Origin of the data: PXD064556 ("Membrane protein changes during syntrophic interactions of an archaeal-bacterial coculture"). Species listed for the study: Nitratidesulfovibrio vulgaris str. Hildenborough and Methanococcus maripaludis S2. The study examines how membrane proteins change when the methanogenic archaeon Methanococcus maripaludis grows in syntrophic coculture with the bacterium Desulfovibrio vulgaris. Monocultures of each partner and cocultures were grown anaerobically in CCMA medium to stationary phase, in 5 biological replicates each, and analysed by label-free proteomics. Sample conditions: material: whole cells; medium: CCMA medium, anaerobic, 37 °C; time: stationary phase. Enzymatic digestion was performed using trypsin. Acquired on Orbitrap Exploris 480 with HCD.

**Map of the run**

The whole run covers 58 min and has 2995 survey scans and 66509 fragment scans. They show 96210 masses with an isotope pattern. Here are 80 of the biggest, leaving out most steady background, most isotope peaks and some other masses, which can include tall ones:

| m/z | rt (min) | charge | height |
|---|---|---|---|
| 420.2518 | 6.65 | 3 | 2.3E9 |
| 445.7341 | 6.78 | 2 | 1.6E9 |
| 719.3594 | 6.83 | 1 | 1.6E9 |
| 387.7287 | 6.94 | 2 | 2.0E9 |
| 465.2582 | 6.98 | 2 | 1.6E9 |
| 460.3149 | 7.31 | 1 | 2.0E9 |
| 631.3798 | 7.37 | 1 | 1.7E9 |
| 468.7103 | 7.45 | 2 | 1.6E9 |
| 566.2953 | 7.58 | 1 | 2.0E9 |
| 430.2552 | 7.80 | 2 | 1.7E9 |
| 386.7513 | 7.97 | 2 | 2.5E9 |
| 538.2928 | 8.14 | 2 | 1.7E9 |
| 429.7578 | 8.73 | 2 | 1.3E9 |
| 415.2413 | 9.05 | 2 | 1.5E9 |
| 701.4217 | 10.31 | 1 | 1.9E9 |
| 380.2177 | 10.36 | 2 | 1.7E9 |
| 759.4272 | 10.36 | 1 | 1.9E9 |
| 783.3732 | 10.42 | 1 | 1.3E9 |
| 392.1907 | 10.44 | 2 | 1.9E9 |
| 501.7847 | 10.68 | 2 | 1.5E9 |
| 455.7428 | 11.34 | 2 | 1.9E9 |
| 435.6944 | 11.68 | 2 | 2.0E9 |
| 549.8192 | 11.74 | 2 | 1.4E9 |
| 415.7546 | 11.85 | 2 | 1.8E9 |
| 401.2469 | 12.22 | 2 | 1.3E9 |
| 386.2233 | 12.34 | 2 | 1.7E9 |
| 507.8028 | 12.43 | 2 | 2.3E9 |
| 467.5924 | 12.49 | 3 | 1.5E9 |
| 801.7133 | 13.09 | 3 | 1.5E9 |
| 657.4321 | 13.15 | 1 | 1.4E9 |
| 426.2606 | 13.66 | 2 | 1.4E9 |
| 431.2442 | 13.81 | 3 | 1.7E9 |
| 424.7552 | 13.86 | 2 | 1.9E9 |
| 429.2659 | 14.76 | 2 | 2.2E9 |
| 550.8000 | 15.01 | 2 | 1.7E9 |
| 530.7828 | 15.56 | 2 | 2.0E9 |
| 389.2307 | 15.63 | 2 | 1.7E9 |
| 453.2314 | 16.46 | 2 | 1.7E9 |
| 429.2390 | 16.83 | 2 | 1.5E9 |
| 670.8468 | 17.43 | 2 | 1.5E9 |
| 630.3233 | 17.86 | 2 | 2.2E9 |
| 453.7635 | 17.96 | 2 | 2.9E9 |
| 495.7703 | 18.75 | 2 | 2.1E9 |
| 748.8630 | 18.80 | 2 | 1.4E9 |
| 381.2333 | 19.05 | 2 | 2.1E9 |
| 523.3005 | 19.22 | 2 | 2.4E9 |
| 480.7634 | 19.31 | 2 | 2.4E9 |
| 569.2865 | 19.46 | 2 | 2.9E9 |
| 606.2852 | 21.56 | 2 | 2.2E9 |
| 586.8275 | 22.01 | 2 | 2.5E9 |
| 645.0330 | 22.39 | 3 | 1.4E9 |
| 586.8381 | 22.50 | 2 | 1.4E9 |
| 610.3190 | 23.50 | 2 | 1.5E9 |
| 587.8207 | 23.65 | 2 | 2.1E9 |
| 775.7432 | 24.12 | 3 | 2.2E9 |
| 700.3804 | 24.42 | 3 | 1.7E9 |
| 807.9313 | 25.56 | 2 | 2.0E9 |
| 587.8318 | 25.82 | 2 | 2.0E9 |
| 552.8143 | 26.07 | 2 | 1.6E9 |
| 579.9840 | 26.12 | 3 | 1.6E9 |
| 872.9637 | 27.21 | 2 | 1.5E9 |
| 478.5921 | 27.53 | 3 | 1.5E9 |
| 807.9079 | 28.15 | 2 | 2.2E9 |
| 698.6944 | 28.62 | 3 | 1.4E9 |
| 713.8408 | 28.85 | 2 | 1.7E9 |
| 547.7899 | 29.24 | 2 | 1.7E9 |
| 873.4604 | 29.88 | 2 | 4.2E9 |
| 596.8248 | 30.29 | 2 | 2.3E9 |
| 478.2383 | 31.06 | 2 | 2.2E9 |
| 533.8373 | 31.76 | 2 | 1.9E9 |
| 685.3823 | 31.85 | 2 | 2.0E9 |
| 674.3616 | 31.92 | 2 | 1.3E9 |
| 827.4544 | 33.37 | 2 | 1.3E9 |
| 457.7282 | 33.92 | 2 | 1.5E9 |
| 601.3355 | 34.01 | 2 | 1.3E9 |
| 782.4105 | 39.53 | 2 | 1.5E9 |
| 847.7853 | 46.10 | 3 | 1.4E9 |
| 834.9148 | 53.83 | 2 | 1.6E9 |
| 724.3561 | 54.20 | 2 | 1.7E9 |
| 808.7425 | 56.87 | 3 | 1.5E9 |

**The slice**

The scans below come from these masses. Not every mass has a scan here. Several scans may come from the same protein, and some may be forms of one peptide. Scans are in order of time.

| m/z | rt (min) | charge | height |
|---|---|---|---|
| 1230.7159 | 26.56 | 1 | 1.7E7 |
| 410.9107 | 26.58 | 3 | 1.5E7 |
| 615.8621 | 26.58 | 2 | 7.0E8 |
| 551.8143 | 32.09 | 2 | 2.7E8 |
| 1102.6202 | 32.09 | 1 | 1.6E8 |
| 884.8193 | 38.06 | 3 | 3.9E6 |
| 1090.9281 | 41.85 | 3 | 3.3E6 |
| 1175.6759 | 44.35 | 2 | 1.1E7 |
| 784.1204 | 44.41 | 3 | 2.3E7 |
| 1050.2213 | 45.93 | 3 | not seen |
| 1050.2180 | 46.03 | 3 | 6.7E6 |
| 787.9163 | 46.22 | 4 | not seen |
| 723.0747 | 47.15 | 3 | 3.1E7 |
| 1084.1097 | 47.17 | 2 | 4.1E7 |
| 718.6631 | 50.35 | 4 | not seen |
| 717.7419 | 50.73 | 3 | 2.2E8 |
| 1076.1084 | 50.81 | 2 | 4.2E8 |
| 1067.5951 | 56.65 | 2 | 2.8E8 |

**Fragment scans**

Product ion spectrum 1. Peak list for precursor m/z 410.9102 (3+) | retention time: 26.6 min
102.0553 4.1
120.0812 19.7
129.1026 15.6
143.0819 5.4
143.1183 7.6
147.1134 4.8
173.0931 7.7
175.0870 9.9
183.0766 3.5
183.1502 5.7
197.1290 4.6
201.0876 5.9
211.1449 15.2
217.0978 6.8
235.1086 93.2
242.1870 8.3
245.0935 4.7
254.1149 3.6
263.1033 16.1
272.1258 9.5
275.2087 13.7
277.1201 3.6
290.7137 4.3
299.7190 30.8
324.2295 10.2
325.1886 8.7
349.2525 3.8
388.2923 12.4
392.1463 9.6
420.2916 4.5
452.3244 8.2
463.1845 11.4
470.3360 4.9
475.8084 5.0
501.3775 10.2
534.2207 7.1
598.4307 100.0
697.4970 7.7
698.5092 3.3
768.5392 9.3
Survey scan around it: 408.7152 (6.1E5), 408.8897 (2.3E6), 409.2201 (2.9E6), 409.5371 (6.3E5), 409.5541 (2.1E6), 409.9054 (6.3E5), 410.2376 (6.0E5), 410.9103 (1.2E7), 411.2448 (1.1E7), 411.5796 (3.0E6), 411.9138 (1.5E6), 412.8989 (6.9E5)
Candidate: DFEAAVPLIKK
Assignment confidence: near certain
Protein: 5,10-methylenetetrahydromethanopterin reductase (mer, Q6M159, Methanococcus maripaludis)
Fragment matches: y1 (147.1134), y2 (275.2087), y3 (388.2923), y4 (501.3775), y5 (598.4307), y5^2+ (299.7190), y6 (697.4970), y6^2+ (349.2525), y7 (768.5392), y8^2+ (420.2916), b2 (263.1033), b3 (392.1463), b4 (463.1845), b5 (534.2207), y1-H2O (129.1026), y9-H2O^2+ (475.8084), b2-H2O (245.0935), a2 (235.1086), internal AA (143.0819), internal EA-CO (173.0931), internal EA-H2O (183.0766), internal PL-CO (183.1502), internal VP (197.1290), internal EA (201.0876), internal PL (211.1449), internal IK (242.1870), internal EAA-H2O (254.1149), internal EAA (272.1258), internal FE (277.1201), internal PLI (324.2295), internal PLIK (452.3244), Imm-E (102.0553), Imm-F (120.0812)

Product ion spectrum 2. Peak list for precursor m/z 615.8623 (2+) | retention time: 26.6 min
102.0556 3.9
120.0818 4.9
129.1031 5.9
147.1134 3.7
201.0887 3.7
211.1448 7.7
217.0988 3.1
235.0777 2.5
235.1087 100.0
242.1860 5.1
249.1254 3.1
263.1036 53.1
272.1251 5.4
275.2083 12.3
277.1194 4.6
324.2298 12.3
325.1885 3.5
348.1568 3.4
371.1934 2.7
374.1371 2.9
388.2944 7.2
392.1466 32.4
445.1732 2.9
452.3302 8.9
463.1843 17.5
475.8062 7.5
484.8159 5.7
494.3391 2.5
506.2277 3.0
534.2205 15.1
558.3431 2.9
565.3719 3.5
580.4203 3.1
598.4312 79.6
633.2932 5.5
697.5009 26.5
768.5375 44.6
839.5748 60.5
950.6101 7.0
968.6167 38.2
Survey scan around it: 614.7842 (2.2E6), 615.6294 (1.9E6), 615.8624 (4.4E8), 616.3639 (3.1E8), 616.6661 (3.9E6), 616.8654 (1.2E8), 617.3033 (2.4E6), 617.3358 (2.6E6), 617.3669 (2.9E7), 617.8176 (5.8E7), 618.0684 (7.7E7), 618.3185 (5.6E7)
Same neutral mass as scan 1, at another charge and at about the same time. Recurring here: scan 1's b4, b5, y1, y2, y3, y5, y6 and y7.
Candidate: DFEAAVPLIKK
Assignment confidence: near certain
Protein: 5,10-methylenetetrahydromethanopterin reductase (mer, Q6M159, Methanococcus maripaludis)
Fragment matches: y1 (147.1134), y2 (275.2083), y3 (388.2944), y5 (598.4312), y6 (697.5009), y7 (768.5375), y8 (839.5748), y9 (968.6167), y9^2+ (484.8159), y10^2+ (558.3431), b2 (263.1036), b3 (392.1466), b4 (463.1843), b5 (534.2205), b6 (633.2932), y1-H2O (129.1031), y9-H2O (950.6101), y9-H2O^2+ (475.8062), b3-H2O (374.1371), b4-H2O (445.1732), a2 (235.1087), a5 (506.2277), internal EA (201.0887), internal PL (211.1448), internal IK (242.1860), internal FE-CO (249.1254), internal EAA (272.1251), internal FE (277.1194), internal PLI (324.2298), internal FEA (348.1568), internal EAAV (371.1934), Imm-E (102.0556), Imm-F (120.0818)

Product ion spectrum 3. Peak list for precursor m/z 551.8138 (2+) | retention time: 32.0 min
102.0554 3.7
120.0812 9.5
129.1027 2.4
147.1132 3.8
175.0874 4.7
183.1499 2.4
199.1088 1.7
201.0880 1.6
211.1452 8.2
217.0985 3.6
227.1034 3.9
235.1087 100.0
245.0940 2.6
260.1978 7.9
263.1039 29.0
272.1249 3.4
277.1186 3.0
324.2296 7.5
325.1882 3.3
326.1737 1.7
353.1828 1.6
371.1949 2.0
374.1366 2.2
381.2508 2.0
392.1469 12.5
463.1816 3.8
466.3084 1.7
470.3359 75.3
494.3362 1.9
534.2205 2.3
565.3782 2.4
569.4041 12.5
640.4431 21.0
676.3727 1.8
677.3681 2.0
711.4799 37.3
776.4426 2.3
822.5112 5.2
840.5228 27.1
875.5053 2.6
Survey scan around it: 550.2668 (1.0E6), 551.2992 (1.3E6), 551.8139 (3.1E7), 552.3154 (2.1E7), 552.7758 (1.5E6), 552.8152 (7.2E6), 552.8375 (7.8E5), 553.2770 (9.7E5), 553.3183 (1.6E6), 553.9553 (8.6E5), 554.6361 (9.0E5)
Against scan 1, the neutral mass is about 128.10 Da lighter. The peaks in common include scan 1's b2, b3, b4, b5 and y1. Moved by the same mass: that scan's y3 to 260.1978 (y2 here), y5 to 470.3359 (y4 here), y6 to 569.4041 (y5 here), y7 to 640.4431 (y6 here).
Candidate: DFEAAVPLIK
Assignment confidence: near certain
Protein: 5,10-methylenetetrahydromethanopterin reductase (mer, Q6M159, Methanococcus maripaludis)
Fragment matches: y1 (147.1132), y2 (260.1978), y4 (470.3359), y5 (569.4041), y6 (640.4431), y7 (711.4799), y8 (840.5228), b2 (263.1039), b3 (392.1469), b4 (463.1816), b5 (534.2205), y1-H2O (129.1027), y8-H2O (822.5112), b2-H2O (245.0940), b3-H2O (374.1366), a2 (235.1087), internal PL-CO (183.1499), internal EA (201.0880), internal PL (211.1452), internal EAA (272.1249), internal FE (277.1186), internal PLI (324.2296), internal EAAV (371.1949), internal AVPL (381.2508), Imm-E (102.0554), Imm-F (120.0812)

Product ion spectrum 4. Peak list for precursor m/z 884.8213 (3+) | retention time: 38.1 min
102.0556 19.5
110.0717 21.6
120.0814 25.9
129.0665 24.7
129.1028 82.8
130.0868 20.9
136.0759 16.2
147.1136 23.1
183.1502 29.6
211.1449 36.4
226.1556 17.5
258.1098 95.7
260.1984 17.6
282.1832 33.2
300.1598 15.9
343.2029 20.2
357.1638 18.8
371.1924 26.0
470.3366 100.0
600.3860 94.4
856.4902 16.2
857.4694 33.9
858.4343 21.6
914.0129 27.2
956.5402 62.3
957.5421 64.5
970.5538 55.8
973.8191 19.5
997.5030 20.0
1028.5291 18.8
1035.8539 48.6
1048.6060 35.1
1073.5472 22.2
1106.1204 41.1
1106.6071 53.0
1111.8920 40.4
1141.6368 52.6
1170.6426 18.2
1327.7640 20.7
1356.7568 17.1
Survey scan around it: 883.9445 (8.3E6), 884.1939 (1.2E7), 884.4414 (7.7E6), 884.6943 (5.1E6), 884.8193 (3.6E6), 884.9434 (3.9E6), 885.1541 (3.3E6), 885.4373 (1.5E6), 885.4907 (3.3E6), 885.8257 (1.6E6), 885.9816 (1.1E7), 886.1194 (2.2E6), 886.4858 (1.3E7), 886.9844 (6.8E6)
Relative to scan 3, the neutral mass is about 1549.83 Da heavier. Shared peaks include that scan's y1, y2 and y4.
Candidate: AGEIADGVLINASNPKDFEAAVPLIK
Assignment confidence: very likely
Protein: 5,10-methylenetetrahydromethanopterin reductase (mer, Q6M159, Methanococcus maripaludis)
Fragment matches: y1 (147.1136), y2 (260.1984), y4 (470.3366), y12 (1327.7640), y16^2+ (857.4694), y17^2+ (914.0129), y18^2+ (970.5538), y20^2+ (1048.6060), y21^2+ (1106.1204), y22^2+ (1141.6368), b2 (129.0665), b3 (258.1098), b4 (371.1924), y1-H2O (129.1028), y1-NH3 (130.0868), b12-H2O (1106.6071), internal PL-CO (183.1502), internal PL (211.1449), internal PK (226.1556), internal GEI (300.1598), Imm-E (102.0556), Imm-F (120.0814)

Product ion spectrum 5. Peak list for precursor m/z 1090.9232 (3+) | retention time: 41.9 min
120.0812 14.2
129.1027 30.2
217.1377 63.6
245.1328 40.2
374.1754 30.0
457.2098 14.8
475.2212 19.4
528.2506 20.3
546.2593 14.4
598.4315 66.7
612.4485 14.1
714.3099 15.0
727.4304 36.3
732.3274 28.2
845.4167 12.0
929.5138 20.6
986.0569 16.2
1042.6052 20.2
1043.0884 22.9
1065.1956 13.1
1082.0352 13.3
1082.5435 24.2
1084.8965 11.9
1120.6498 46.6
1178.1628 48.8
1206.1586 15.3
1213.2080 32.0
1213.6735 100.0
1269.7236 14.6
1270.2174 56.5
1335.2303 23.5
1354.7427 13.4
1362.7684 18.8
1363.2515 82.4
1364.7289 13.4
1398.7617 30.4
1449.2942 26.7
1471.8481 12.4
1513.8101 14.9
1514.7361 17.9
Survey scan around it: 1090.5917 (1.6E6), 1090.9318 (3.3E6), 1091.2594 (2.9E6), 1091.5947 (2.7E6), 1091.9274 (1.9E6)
Candidate: MLETAGEIADGVLINASNP(ox)KDFEAAVPLIKK
Assignment confidence: long shot
Protein: 5,10-methylenetetrahydromethanopterin reductase (mer, Q6M159, Methanococcus maripaludis), if the peptide is right
Fragment matches: y5 (598.4315), y13 (1471.8481), y17^2+ (929.5138), y18^2+ (986.0569), y19^2+ (1042.6052), y21^2+ (1120.6498), y22^2+ (1178.1628), y23^2+ (1213.6735), y24^2+ (1270.2174), y26^2+ (1363.2515), y27^2+ (1398.7617), y28^2+ (1449.2942), y29^2+ (1513.8101), b2 (245.1328), b3 (374.1754), b4 (475.2212), b5 (546.2593), b7 (732.3274), b8 (845.4167), y1-H2O (129.1027), y13-H2O^2+ (727.4304), y26-NH3^2+ (1354.7427), b4-H2O (457.2098), b5-H2O (528.2506), b7-H2O (714.3099), a2 (217.1377), Imm-F (120.0812)

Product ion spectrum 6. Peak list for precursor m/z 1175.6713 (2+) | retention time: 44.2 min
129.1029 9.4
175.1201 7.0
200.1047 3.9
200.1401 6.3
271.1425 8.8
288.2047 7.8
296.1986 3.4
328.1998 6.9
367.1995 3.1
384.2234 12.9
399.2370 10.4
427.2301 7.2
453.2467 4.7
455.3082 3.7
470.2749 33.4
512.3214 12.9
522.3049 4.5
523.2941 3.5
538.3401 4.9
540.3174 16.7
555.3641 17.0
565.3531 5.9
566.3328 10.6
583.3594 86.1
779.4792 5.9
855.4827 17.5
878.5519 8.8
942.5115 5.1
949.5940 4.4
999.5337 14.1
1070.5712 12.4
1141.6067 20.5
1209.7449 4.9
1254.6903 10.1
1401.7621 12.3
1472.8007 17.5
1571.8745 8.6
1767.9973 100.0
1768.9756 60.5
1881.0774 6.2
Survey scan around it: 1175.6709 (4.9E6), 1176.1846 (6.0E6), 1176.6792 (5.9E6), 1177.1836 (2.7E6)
Candidate: AKQAAIPVVAFIAAGSPPMILER
Assignment confidence: near certain
Protein: 5,10-methylenetetrahydromethanopterin reductase (mer, Q6M159, Methanococcus maripaludis)
Fragment matches: y1 (175.1201), y7 (855.4827), y8 (942.5115), y9 (999.5337), y10 (1070.5712), y11 (1141.6067), y12 (1254.6903), y13 (1401.7621), y14 (1472.8007), y15 (1571.8745), y17 (1767.9973), y18 (1881.0774), b2 (200.1401), b3 (328.1998), b4 (399.2370), b5 (470.2749), b6 (583.3594), b8 (779.4792), b9 (878.5519), b10 (949.5940), b12 (1209.7449), y4-H2O (512.3214), b5-NH3 (453.2467), b6-H2O (565.3531), b6-NH3 (566.3328), b11-NH3^2+ (540.3174), a6 (555.3641), internal QA (200.1047), internal QAA (271.1425), internal PVV (296.1986), internal QAAI (384.2234)

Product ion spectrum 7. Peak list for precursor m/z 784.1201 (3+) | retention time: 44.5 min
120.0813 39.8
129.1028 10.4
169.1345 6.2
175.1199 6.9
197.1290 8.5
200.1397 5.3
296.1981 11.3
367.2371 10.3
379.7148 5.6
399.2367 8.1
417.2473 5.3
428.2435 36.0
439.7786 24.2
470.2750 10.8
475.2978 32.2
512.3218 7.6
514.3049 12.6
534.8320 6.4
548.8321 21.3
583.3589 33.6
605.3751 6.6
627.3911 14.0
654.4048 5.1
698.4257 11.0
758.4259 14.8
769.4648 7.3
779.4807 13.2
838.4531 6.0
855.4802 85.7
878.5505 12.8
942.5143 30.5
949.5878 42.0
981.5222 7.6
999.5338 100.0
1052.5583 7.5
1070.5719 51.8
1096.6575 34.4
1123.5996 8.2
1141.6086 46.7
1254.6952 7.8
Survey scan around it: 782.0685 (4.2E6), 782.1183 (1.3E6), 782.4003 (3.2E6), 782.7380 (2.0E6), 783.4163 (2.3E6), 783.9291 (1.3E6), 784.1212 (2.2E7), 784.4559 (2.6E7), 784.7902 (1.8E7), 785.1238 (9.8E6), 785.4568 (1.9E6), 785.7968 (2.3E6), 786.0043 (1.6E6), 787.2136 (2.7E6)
The same neutral mass as scan 6, at another charge and at about the same time. Recurring here: scan 6's b10, y1, y7, y8, y9, y10, y11 and y12.
Candidate: AKQAAIPVVAFIAAGSPPMILER
Assignment confidence: near certain
Protein: 5,10-methylenetetrahydromethanopterin reductase (mer, Q6M159, Methanococcus maripaludis)
Fragment matches: y1 (175.1199), y3 (417.2473), y6 (758.4259), y6^2+ (379.7148), y7 (855.4802), y7^2+ (428.2435), y8 (942.5143), y9 (999.5338), y10 (1070.5719), y11 (1141.6086), y12 (1254.6952), b2 (200.1397), b4 (399.2367), b5 (470.2750), b6 (583.3589), b8 (779.4807), b9 (878.5505), b9^2+ (439.7786), b10 (949.5878), b10^2+ (475.2978), b11 (1096.6575), b11^2+ (548.8321), b12^2+ (605.3751), y4-H2O (512.3218), y7-NH3 (838.4531), y9-H2O (981.5222), y10-H2O (1052.5583), y11-H2O (1123.5996), internal PV-CO (169.1345), internal PV (197.1290), internal PVV (296.1981), internal PVVA (367.2371), internal PVVAF (514.3049), internal PVVAFI (627.3911), Imm-F (120.0813)

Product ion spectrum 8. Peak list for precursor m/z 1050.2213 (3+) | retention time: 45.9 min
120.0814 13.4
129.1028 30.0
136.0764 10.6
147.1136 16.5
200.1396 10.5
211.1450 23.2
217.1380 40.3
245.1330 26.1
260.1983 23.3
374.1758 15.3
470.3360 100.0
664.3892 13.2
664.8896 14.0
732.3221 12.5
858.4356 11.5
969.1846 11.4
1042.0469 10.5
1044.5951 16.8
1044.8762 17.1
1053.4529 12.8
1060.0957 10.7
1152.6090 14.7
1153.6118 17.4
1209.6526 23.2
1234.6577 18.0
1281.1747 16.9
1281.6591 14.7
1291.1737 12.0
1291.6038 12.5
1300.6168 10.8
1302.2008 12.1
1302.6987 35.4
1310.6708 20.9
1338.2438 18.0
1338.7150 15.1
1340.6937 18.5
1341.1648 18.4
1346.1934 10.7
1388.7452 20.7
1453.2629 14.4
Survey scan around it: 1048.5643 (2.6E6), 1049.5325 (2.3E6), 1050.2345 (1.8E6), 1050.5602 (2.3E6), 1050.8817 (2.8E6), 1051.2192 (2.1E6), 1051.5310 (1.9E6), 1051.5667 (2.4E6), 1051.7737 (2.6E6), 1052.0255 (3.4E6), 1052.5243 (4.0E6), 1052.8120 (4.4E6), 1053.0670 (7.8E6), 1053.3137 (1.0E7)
Candidate: MLETAGEIADGVLINASNPKDFEAAVPLIK and a sodium ion in place of a proton (+21.982 Da), position not fixed by the fragments
Assignment confidence: toss-up
Protein: 5,10-methylenetetrahydromethanopterin reductase (mer, Q6M159, Methanococcus maripaludis), if the peptide is right
Fragment matches: y1 (147.1136), y2 (260.1983), y4 (470.3360), y12^2+ (664.3892), y22^2+ (1152.6090), y25^2+ (1302.2008), b2 (245.1330), b3 (374.1758), b7 (732.3221), b10 (1053.4529), y1-H2O (129.1028), a2 (217.1380), Imm-F (120.0814), y12^2+ M+1 (664.8896), y25^2+ M+1 (1302.6987)

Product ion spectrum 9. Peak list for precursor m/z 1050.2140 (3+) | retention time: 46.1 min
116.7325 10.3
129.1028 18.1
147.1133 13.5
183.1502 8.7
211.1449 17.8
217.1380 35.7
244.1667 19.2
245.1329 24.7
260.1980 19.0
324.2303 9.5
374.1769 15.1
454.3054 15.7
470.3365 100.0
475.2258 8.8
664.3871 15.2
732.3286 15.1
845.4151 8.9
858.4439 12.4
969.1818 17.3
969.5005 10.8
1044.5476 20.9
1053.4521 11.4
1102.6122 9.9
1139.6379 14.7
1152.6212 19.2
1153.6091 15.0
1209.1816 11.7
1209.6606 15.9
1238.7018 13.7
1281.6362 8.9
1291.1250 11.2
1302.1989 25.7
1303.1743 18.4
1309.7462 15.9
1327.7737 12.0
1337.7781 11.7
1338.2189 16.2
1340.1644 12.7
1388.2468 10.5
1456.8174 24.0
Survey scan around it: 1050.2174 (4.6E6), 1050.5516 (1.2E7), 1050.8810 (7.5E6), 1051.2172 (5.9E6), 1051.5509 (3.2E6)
Candidate: MLETAGEIADGVLINASNPKDFEAAVPLIK + a sodium ion in place of a proton (+21.982 Da) (site open)
Assignment confidence: toss-up
Protein: 5,10-methylenetetrahydromethanopterin reductase (mer, Q6M159, Methanococcus maripaludis), if the peptide is right
Fragment matches: y1 (147.1133), y2 (260.1980), y4 (470.3365), y10 (1102.6122), y12 (1327.7737), y12^2+ (664.3871), y22^2+ (1152.6212), y25^2+ (1302.1989), y27^2+ (1388.2468), b2 (245.1329), b3 (374.1769), b4 (475.2258), b7 (732.3286), b8 (845.4151), b10 (1053.4521), b26^2+ (1340.1644), y1-H2O (129.1028), y12-H2O (1309.7462), b25-H2O^2+ (1281.6362), a2 (217.1380), p-NH3^3+ (1044.5476), internal PL-CO (183.1502), internal PL (211.1449), internal PLI (324.2303)

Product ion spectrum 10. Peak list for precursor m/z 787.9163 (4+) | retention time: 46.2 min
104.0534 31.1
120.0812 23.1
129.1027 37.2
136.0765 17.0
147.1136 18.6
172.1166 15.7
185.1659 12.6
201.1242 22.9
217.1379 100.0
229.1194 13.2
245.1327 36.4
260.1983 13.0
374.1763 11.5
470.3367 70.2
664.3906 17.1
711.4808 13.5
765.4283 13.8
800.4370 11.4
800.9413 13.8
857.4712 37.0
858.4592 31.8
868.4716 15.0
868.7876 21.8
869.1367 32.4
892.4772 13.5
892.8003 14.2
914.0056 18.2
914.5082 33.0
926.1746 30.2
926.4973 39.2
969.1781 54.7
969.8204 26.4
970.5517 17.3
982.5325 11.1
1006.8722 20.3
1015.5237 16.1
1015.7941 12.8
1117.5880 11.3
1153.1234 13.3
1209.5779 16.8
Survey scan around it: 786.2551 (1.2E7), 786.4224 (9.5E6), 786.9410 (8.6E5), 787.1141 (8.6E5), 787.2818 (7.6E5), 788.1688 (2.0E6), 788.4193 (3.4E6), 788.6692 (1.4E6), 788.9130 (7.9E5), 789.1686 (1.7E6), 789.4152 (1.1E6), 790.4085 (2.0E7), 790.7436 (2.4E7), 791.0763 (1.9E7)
Candidate: MLETAGEIADGVLINASNPKDFEAAVPLIK plus a sodium ion in place of a proton (+21.982 Da), site not determined
Assignment confidence: toss-up
Protein: 5,10-methylenetetrahydromethanopterin reductase (mer, Q6M159, Methanococcus maripaludis), if the peptide is right
Fragment matches: y1 (147.1136), y2 (260.1983), y4 (470.3367), y7 (711.4808), y12^2+ (664.3906), y15^2+ (800.4370), y16^2+ (857.4712), y17^2+ (914.0056), y18^2+ (970.5517), y25^3+ (868.4716), b2 (245.1327), b3 (374.1763), y1-H2O (129.1027), a2 (217.1379), Imm-M (104.0534), Imm-F (120.0812), y15^2+ M+1 (800.9413), y17^2+ M+1 (914.5082)

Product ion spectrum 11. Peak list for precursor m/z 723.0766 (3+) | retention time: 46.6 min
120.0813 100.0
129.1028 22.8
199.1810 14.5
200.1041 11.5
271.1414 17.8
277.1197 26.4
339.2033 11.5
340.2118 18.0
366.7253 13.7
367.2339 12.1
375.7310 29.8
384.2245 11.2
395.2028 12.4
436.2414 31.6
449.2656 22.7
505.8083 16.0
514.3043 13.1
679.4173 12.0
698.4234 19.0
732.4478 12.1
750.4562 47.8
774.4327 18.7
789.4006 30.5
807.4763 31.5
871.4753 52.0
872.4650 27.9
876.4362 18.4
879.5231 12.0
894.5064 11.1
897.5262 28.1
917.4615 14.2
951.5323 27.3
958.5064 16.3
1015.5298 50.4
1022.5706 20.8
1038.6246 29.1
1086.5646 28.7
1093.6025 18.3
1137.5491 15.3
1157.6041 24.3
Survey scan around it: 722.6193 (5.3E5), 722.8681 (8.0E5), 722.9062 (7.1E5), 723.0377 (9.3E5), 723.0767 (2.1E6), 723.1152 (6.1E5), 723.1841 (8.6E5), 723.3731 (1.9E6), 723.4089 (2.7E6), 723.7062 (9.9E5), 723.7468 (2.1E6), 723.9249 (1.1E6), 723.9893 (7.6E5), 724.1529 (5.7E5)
Candidate: QAAIPVVAFIAAGSPPM(ox)ILER
Assignment confidence: near certain
Protein: 5,10-methylenetetrahydromethanopterin reductase (mer, Q6M159, Methanococcus maripaludis)
Fragment matches: y7 (871.4753), y7^2+ (436.2414), y8 (958.5064), y9 (1015.5298), y10 (1086.5646), y11 (1157.6041), b2 (200.1041), b3 (271.1414), b4 (384.2245), b7 (679.4173), b8 (750.4562), b9 (897.5262), y7-CH4SO (807.4763), y8-CH4SO (894.5064), y9-CH4SO (951.5323), y10-CH4SO (1022.5706), y11-CH4SO (1093.6025), b8-H2O (732.4478), internal PVVA (367.2339), internal PVVAF (514.3043), Imm-F (120.0813)

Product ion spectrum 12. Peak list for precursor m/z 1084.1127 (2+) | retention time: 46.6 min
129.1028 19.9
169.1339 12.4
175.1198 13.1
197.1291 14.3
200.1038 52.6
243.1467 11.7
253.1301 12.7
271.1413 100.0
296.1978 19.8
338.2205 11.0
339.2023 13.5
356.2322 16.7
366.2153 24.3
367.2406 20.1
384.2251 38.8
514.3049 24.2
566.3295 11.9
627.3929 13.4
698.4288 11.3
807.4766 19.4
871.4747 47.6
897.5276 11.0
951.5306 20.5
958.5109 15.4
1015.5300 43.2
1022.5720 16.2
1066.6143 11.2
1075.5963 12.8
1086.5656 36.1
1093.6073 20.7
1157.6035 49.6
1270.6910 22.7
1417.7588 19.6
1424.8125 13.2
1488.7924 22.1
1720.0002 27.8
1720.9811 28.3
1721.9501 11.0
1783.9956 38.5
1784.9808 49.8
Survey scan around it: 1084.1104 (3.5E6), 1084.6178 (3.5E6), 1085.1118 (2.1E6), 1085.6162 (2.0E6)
Same neutral mass as scan 11, at another charge and at about the same time. The peaks in common include scan 11's b3, b4, b9, y7, y8, y9, y10 and y11.
Candidate: QAAIPVVAFIAAGSPPM(ox)ILER
Assignment confidence: near certain
Protein: 5,10-methylenetetrahydromethanopterin reductase (mer, Q6M159, Methanococcus maripaludis)
Fragment matches: y1 (175.1198), y7 (871.4747), y8 (958.5109), y9 (1015.5300), y10 (1086.5656), y11 (1157.6035), y12 (1270.6910), y13 (1417.7588), y14 (1488.7924), y17 (1783.9956), b2 (200.1038), b3 (271.1413), b4 (384.2251), b9 (897.5276), y7-CH4SO (807.4766), y9-CH4SO (951.5306), y10-CH4SO (1022.5720), y11-CH4SO (1093.6073), b3-H2O (253.1301), b4-H2O (366.2153), a3 (243.1467), a4 (356.2322), p-NH3^2+ (1075.5963), internal PV-CO (169.1339), internal PV (197.1291), internal PVV (296.1978), internal PVVAF (514.3049), internal PVVAFI (627.3929)

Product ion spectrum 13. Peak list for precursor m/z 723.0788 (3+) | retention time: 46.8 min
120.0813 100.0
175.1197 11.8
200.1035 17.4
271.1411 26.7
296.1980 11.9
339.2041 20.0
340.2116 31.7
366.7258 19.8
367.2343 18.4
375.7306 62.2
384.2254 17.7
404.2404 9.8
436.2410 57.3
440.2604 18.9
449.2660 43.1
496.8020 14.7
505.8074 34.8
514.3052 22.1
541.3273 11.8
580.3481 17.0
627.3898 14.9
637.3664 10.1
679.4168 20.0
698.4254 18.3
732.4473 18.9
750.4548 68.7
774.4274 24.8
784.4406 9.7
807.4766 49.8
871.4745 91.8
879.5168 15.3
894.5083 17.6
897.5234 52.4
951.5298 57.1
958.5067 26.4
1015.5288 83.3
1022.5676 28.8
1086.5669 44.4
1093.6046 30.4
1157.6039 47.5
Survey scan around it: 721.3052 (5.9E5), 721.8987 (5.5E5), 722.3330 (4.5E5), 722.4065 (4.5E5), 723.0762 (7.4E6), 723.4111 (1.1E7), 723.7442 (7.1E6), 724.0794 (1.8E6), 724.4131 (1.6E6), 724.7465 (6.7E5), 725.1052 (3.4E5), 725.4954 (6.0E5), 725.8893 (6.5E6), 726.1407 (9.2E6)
Same neutral mass as scan 12, at another charge and at about the same time. Recurring here: that scan's b4, b9, y1, y7, y8, y9, y10 and y11.
Candidate: QAAIPVVAFIAAGSPPM(ox)ILER
Assignment confidence: very likely
Protein: 5,10-methylenetetrahydromethanopterin reductase (mer, Q6M159, Methanococcus maripaludis)
Fragment matches: y1 (175.1197), y6 (774.4274), y7 (871.4745), y7^2+ (436.2410), y8 (958.5067), y9 (1015.5288), y10 (1086.5669), y11 (1157.6039), b2 (200.1035), b3 (271.1411), b4 (384.2254), b6 (580.3481), b7 (679.4168), b8 (750.4548), b9 (897.5234), y7-CH4SO (807.4766), y7-CH4SO^2+ (404.2404), y8-CH4SO (894.5083), y9-CH4SO (951.5298), y10-CH4SO (1022.5676), y11-CH4SO (1093.6046), b8-H2O (732.4473), b9-H2O (879.5168), internal PVV (296.1980), internal PVVA (367.2343), internal PVVAF (514.3052), internal PVVAFI (627.3898), Imm-F (120.0813)

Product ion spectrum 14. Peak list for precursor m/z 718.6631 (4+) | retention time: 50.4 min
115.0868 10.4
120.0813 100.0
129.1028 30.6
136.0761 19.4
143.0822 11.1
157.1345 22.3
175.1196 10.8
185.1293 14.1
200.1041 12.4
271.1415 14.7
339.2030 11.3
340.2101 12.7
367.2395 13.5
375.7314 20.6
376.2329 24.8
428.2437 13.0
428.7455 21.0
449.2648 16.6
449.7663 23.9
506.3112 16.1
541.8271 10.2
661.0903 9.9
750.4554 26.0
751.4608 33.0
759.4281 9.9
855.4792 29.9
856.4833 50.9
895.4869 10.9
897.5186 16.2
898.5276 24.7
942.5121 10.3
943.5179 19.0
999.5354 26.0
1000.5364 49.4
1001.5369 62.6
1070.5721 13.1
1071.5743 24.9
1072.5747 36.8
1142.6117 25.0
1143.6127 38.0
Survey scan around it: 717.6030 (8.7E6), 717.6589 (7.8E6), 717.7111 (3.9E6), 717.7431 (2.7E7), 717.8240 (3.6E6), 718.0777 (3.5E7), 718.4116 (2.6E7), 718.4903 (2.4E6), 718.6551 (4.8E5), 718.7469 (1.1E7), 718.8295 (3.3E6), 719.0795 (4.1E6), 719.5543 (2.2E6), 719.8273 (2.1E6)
Candidate: none found

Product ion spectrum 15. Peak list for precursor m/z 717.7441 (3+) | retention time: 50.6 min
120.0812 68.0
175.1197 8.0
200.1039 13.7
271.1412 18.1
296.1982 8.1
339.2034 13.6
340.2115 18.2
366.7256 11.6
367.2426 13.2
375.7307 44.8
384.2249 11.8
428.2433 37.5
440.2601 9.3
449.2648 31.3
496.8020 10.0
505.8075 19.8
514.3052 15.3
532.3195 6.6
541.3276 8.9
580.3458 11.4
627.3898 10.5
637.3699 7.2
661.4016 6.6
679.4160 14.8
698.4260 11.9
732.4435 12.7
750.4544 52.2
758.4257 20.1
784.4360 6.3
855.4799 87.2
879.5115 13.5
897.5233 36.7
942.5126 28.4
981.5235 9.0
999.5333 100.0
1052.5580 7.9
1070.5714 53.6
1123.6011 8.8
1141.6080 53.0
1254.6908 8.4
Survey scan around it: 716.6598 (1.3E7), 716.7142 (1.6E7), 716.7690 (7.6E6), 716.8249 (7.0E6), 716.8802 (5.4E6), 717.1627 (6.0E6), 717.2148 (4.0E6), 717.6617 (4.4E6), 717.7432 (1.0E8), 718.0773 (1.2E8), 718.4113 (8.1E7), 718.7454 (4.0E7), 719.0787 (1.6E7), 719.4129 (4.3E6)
Against scan 11, the neutral mass is about 16.00 Da lighter. Recurring here: that scan's b2, b3, b4, b7, b8 and b9. Moved by the same mass, divided by the ion's charge: that scan's y7 to 855.4799, y7^2+ to 428.2433, y8 to 942.5126, y9 to 999.5333, y10 to 1070.5714.
Candidate: QAAIPVVAFIAAGSPPMILER
Assignment confidence: near certain
Protein: 5,10-methylenetetrahydromethanopterin reductase (mer, Q6M159, Methanococcus maripaludis)
Fragment matches: y1 (175.1197), y6 (758.4257), y7 (855.4799), y7^2+ (428.2433), y8 (942.5126), y9 (999.5333), y10 (1070.5714), y11 (1141.6080), y12 (1254.6908), b2 (200.1039), b3 (271.1412), b4 (384.2249), b6 (580.3458), b7 (679.4160), b8 (750.4544), b9 (897.5233), y9-H2O (981.5235), y10-H2O (1052.5580), y11-H2O (1123.6011), b7-H2O (661.4016), b8-H2O (732.4435), b9-H2O (879.5115), internal PVV (296.1982), internal PVVAF (514.3052), internal PVVAFI (627.3898), Imm-F (120.0812)

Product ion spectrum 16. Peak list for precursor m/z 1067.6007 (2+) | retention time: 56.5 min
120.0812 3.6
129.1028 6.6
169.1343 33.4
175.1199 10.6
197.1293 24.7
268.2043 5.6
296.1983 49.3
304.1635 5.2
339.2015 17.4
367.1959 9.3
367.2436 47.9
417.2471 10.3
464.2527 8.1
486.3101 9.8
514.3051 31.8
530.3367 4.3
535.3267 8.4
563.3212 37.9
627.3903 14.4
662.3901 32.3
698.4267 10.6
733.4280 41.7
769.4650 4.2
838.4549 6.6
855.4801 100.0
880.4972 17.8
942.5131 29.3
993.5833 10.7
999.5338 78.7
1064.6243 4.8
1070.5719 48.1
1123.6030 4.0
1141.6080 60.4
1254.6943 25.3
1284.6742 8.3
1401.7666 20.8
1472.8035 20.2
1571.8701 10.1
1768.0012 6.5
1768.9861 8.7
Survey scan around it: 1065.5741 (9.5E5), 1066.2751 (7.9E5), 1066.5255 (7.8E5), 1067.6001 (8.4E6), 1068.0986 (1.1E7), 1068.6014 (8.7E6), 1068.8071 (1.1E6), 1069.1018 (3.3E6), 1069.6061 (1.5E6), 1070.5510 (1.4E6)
Relative to scan 15, the neutral mass is about 17.02 Da lighter. The peaks in common include scan 15's y1, y7, y8, y9, y10, y11 and y12. Shifted by that mass: scan 15's b4 to 367.1959, b6 to 563.3212, b7 to 662.3901, b8 to 733.4280, b9 to 880.4972.
Candidate: (pyro)-QAAIPVVAFIAAGSPPMILER
Assignment confidence: near certain
Protein: 5,10-methylenetetrahydromethanopterin reductase (mer, Q6M159, Methanococcus maripaludis)
Fragment matches: y1 (175.1199), y2 (304.1635), y3 (417.2471), y4 (530.3367), y7 (855.4801), y8 (942.5131), y9 (999.5338), y10 (1070.5719), y11 (1141.6080), y12 (1254.6943), y13 (1401.7666), y14 (1472.8035), y15 (1571.8701), y17 (1768.0012), b4 (367.1959), b5 (464.2527), b6 (563.3212), b7 (662.3901), b8 (733.4280), b9 (880.4972), b10 (993.5833), b11 (1064.6243), y7-NH3 (838.4549), y11-H2O (1123.6030), a4 (339.2015), a6 (535.3267), internal PV-CO (169.1343), internal PV (197.1293), internal PVV (296.1983), internal PVVAF (514.3051), internal PVVAFI (627.3903), Imm-F (120.0812)

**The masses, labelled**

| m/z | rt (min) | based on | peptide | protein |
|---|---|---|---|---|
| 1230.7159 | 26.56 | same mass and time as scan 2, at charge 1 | DFEAAVPLIKK | mer |
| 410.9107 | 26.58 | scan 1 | DFEAAVPLIKK | mer |
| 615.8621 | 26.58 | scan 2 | DFEAAVPLIKK | mer |
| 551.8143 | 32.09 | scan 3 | DFEAAVPLIK | mer |
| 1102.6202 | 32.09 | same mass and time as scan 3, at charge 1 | DFEAAVPLIK | mer |
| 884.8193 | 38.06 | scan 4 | AGEIADGVLINASNPKDFEAAVPLIK | mer |
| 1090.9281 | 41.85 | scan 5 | MLETAGEIADGVLINASNP(ox)KDFEAAVPLIKK (only a guess) | mer, if the peptide is right |
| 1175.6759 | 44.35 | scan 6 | AKQAAIPVVAFIAAGSPPMILER | mer |
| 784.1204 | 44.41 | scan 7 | AKQAAIPVVAFIAAGSPPMILER | mer |
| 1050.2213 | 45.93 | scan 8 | MLETAGEIADGVLINASNPKDFEAAVPLIK + a sodium ion in place of a proton (+21.982 Da) (site open) (only a guess) | mer, if the peptide is right |
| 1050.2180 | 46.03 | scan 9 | MLETAGEIADGVLINASNPKDFEAAVPLIK with a sodium ion in place of a proton (+21.982 Da); the site is not settled (only a guess) | mer, if the peptide is right |
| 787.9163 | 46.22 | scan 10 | MLETAGEIADGVLINASNPKDFEAAVPLIK plus a sodium ion in place of a proton (+21.982 Da), site not determined (only a guess) | mer, if the peptide is right |
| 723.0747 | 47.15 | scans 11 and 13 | QAAIPVVAFIAAGSPPM(ox)ILER | mer |
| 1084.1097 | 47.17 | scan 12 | QAAIPVVAFIAAGSPPM(ox)ILER | mer |
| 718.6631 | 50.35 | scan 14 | unknown | - |
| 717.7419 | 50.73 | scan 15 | QAAIPVVAFIAAGSPPMILER | mer |
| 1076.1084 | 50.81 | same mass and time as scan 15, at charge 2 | QAAIPVVAFIAAGSPPMILER | mer |
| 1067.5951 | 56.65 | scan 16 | (pyro)-QAAIPVVAFIAAGSPPMILER | mer |

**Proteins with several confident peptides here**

- Scans 1, 2, 3, 4, 6, 7, 11, 12, 13, 15 and 16: 5 peptides of 5,10-methylenetetrahydromethanopterin reductase (mer, Q6M159, Methanococcus maripaludis). These scans cover residues 159-185 and 214-236 of its 320 residues. Scans 5, 8, 9 and 10 may belong here too.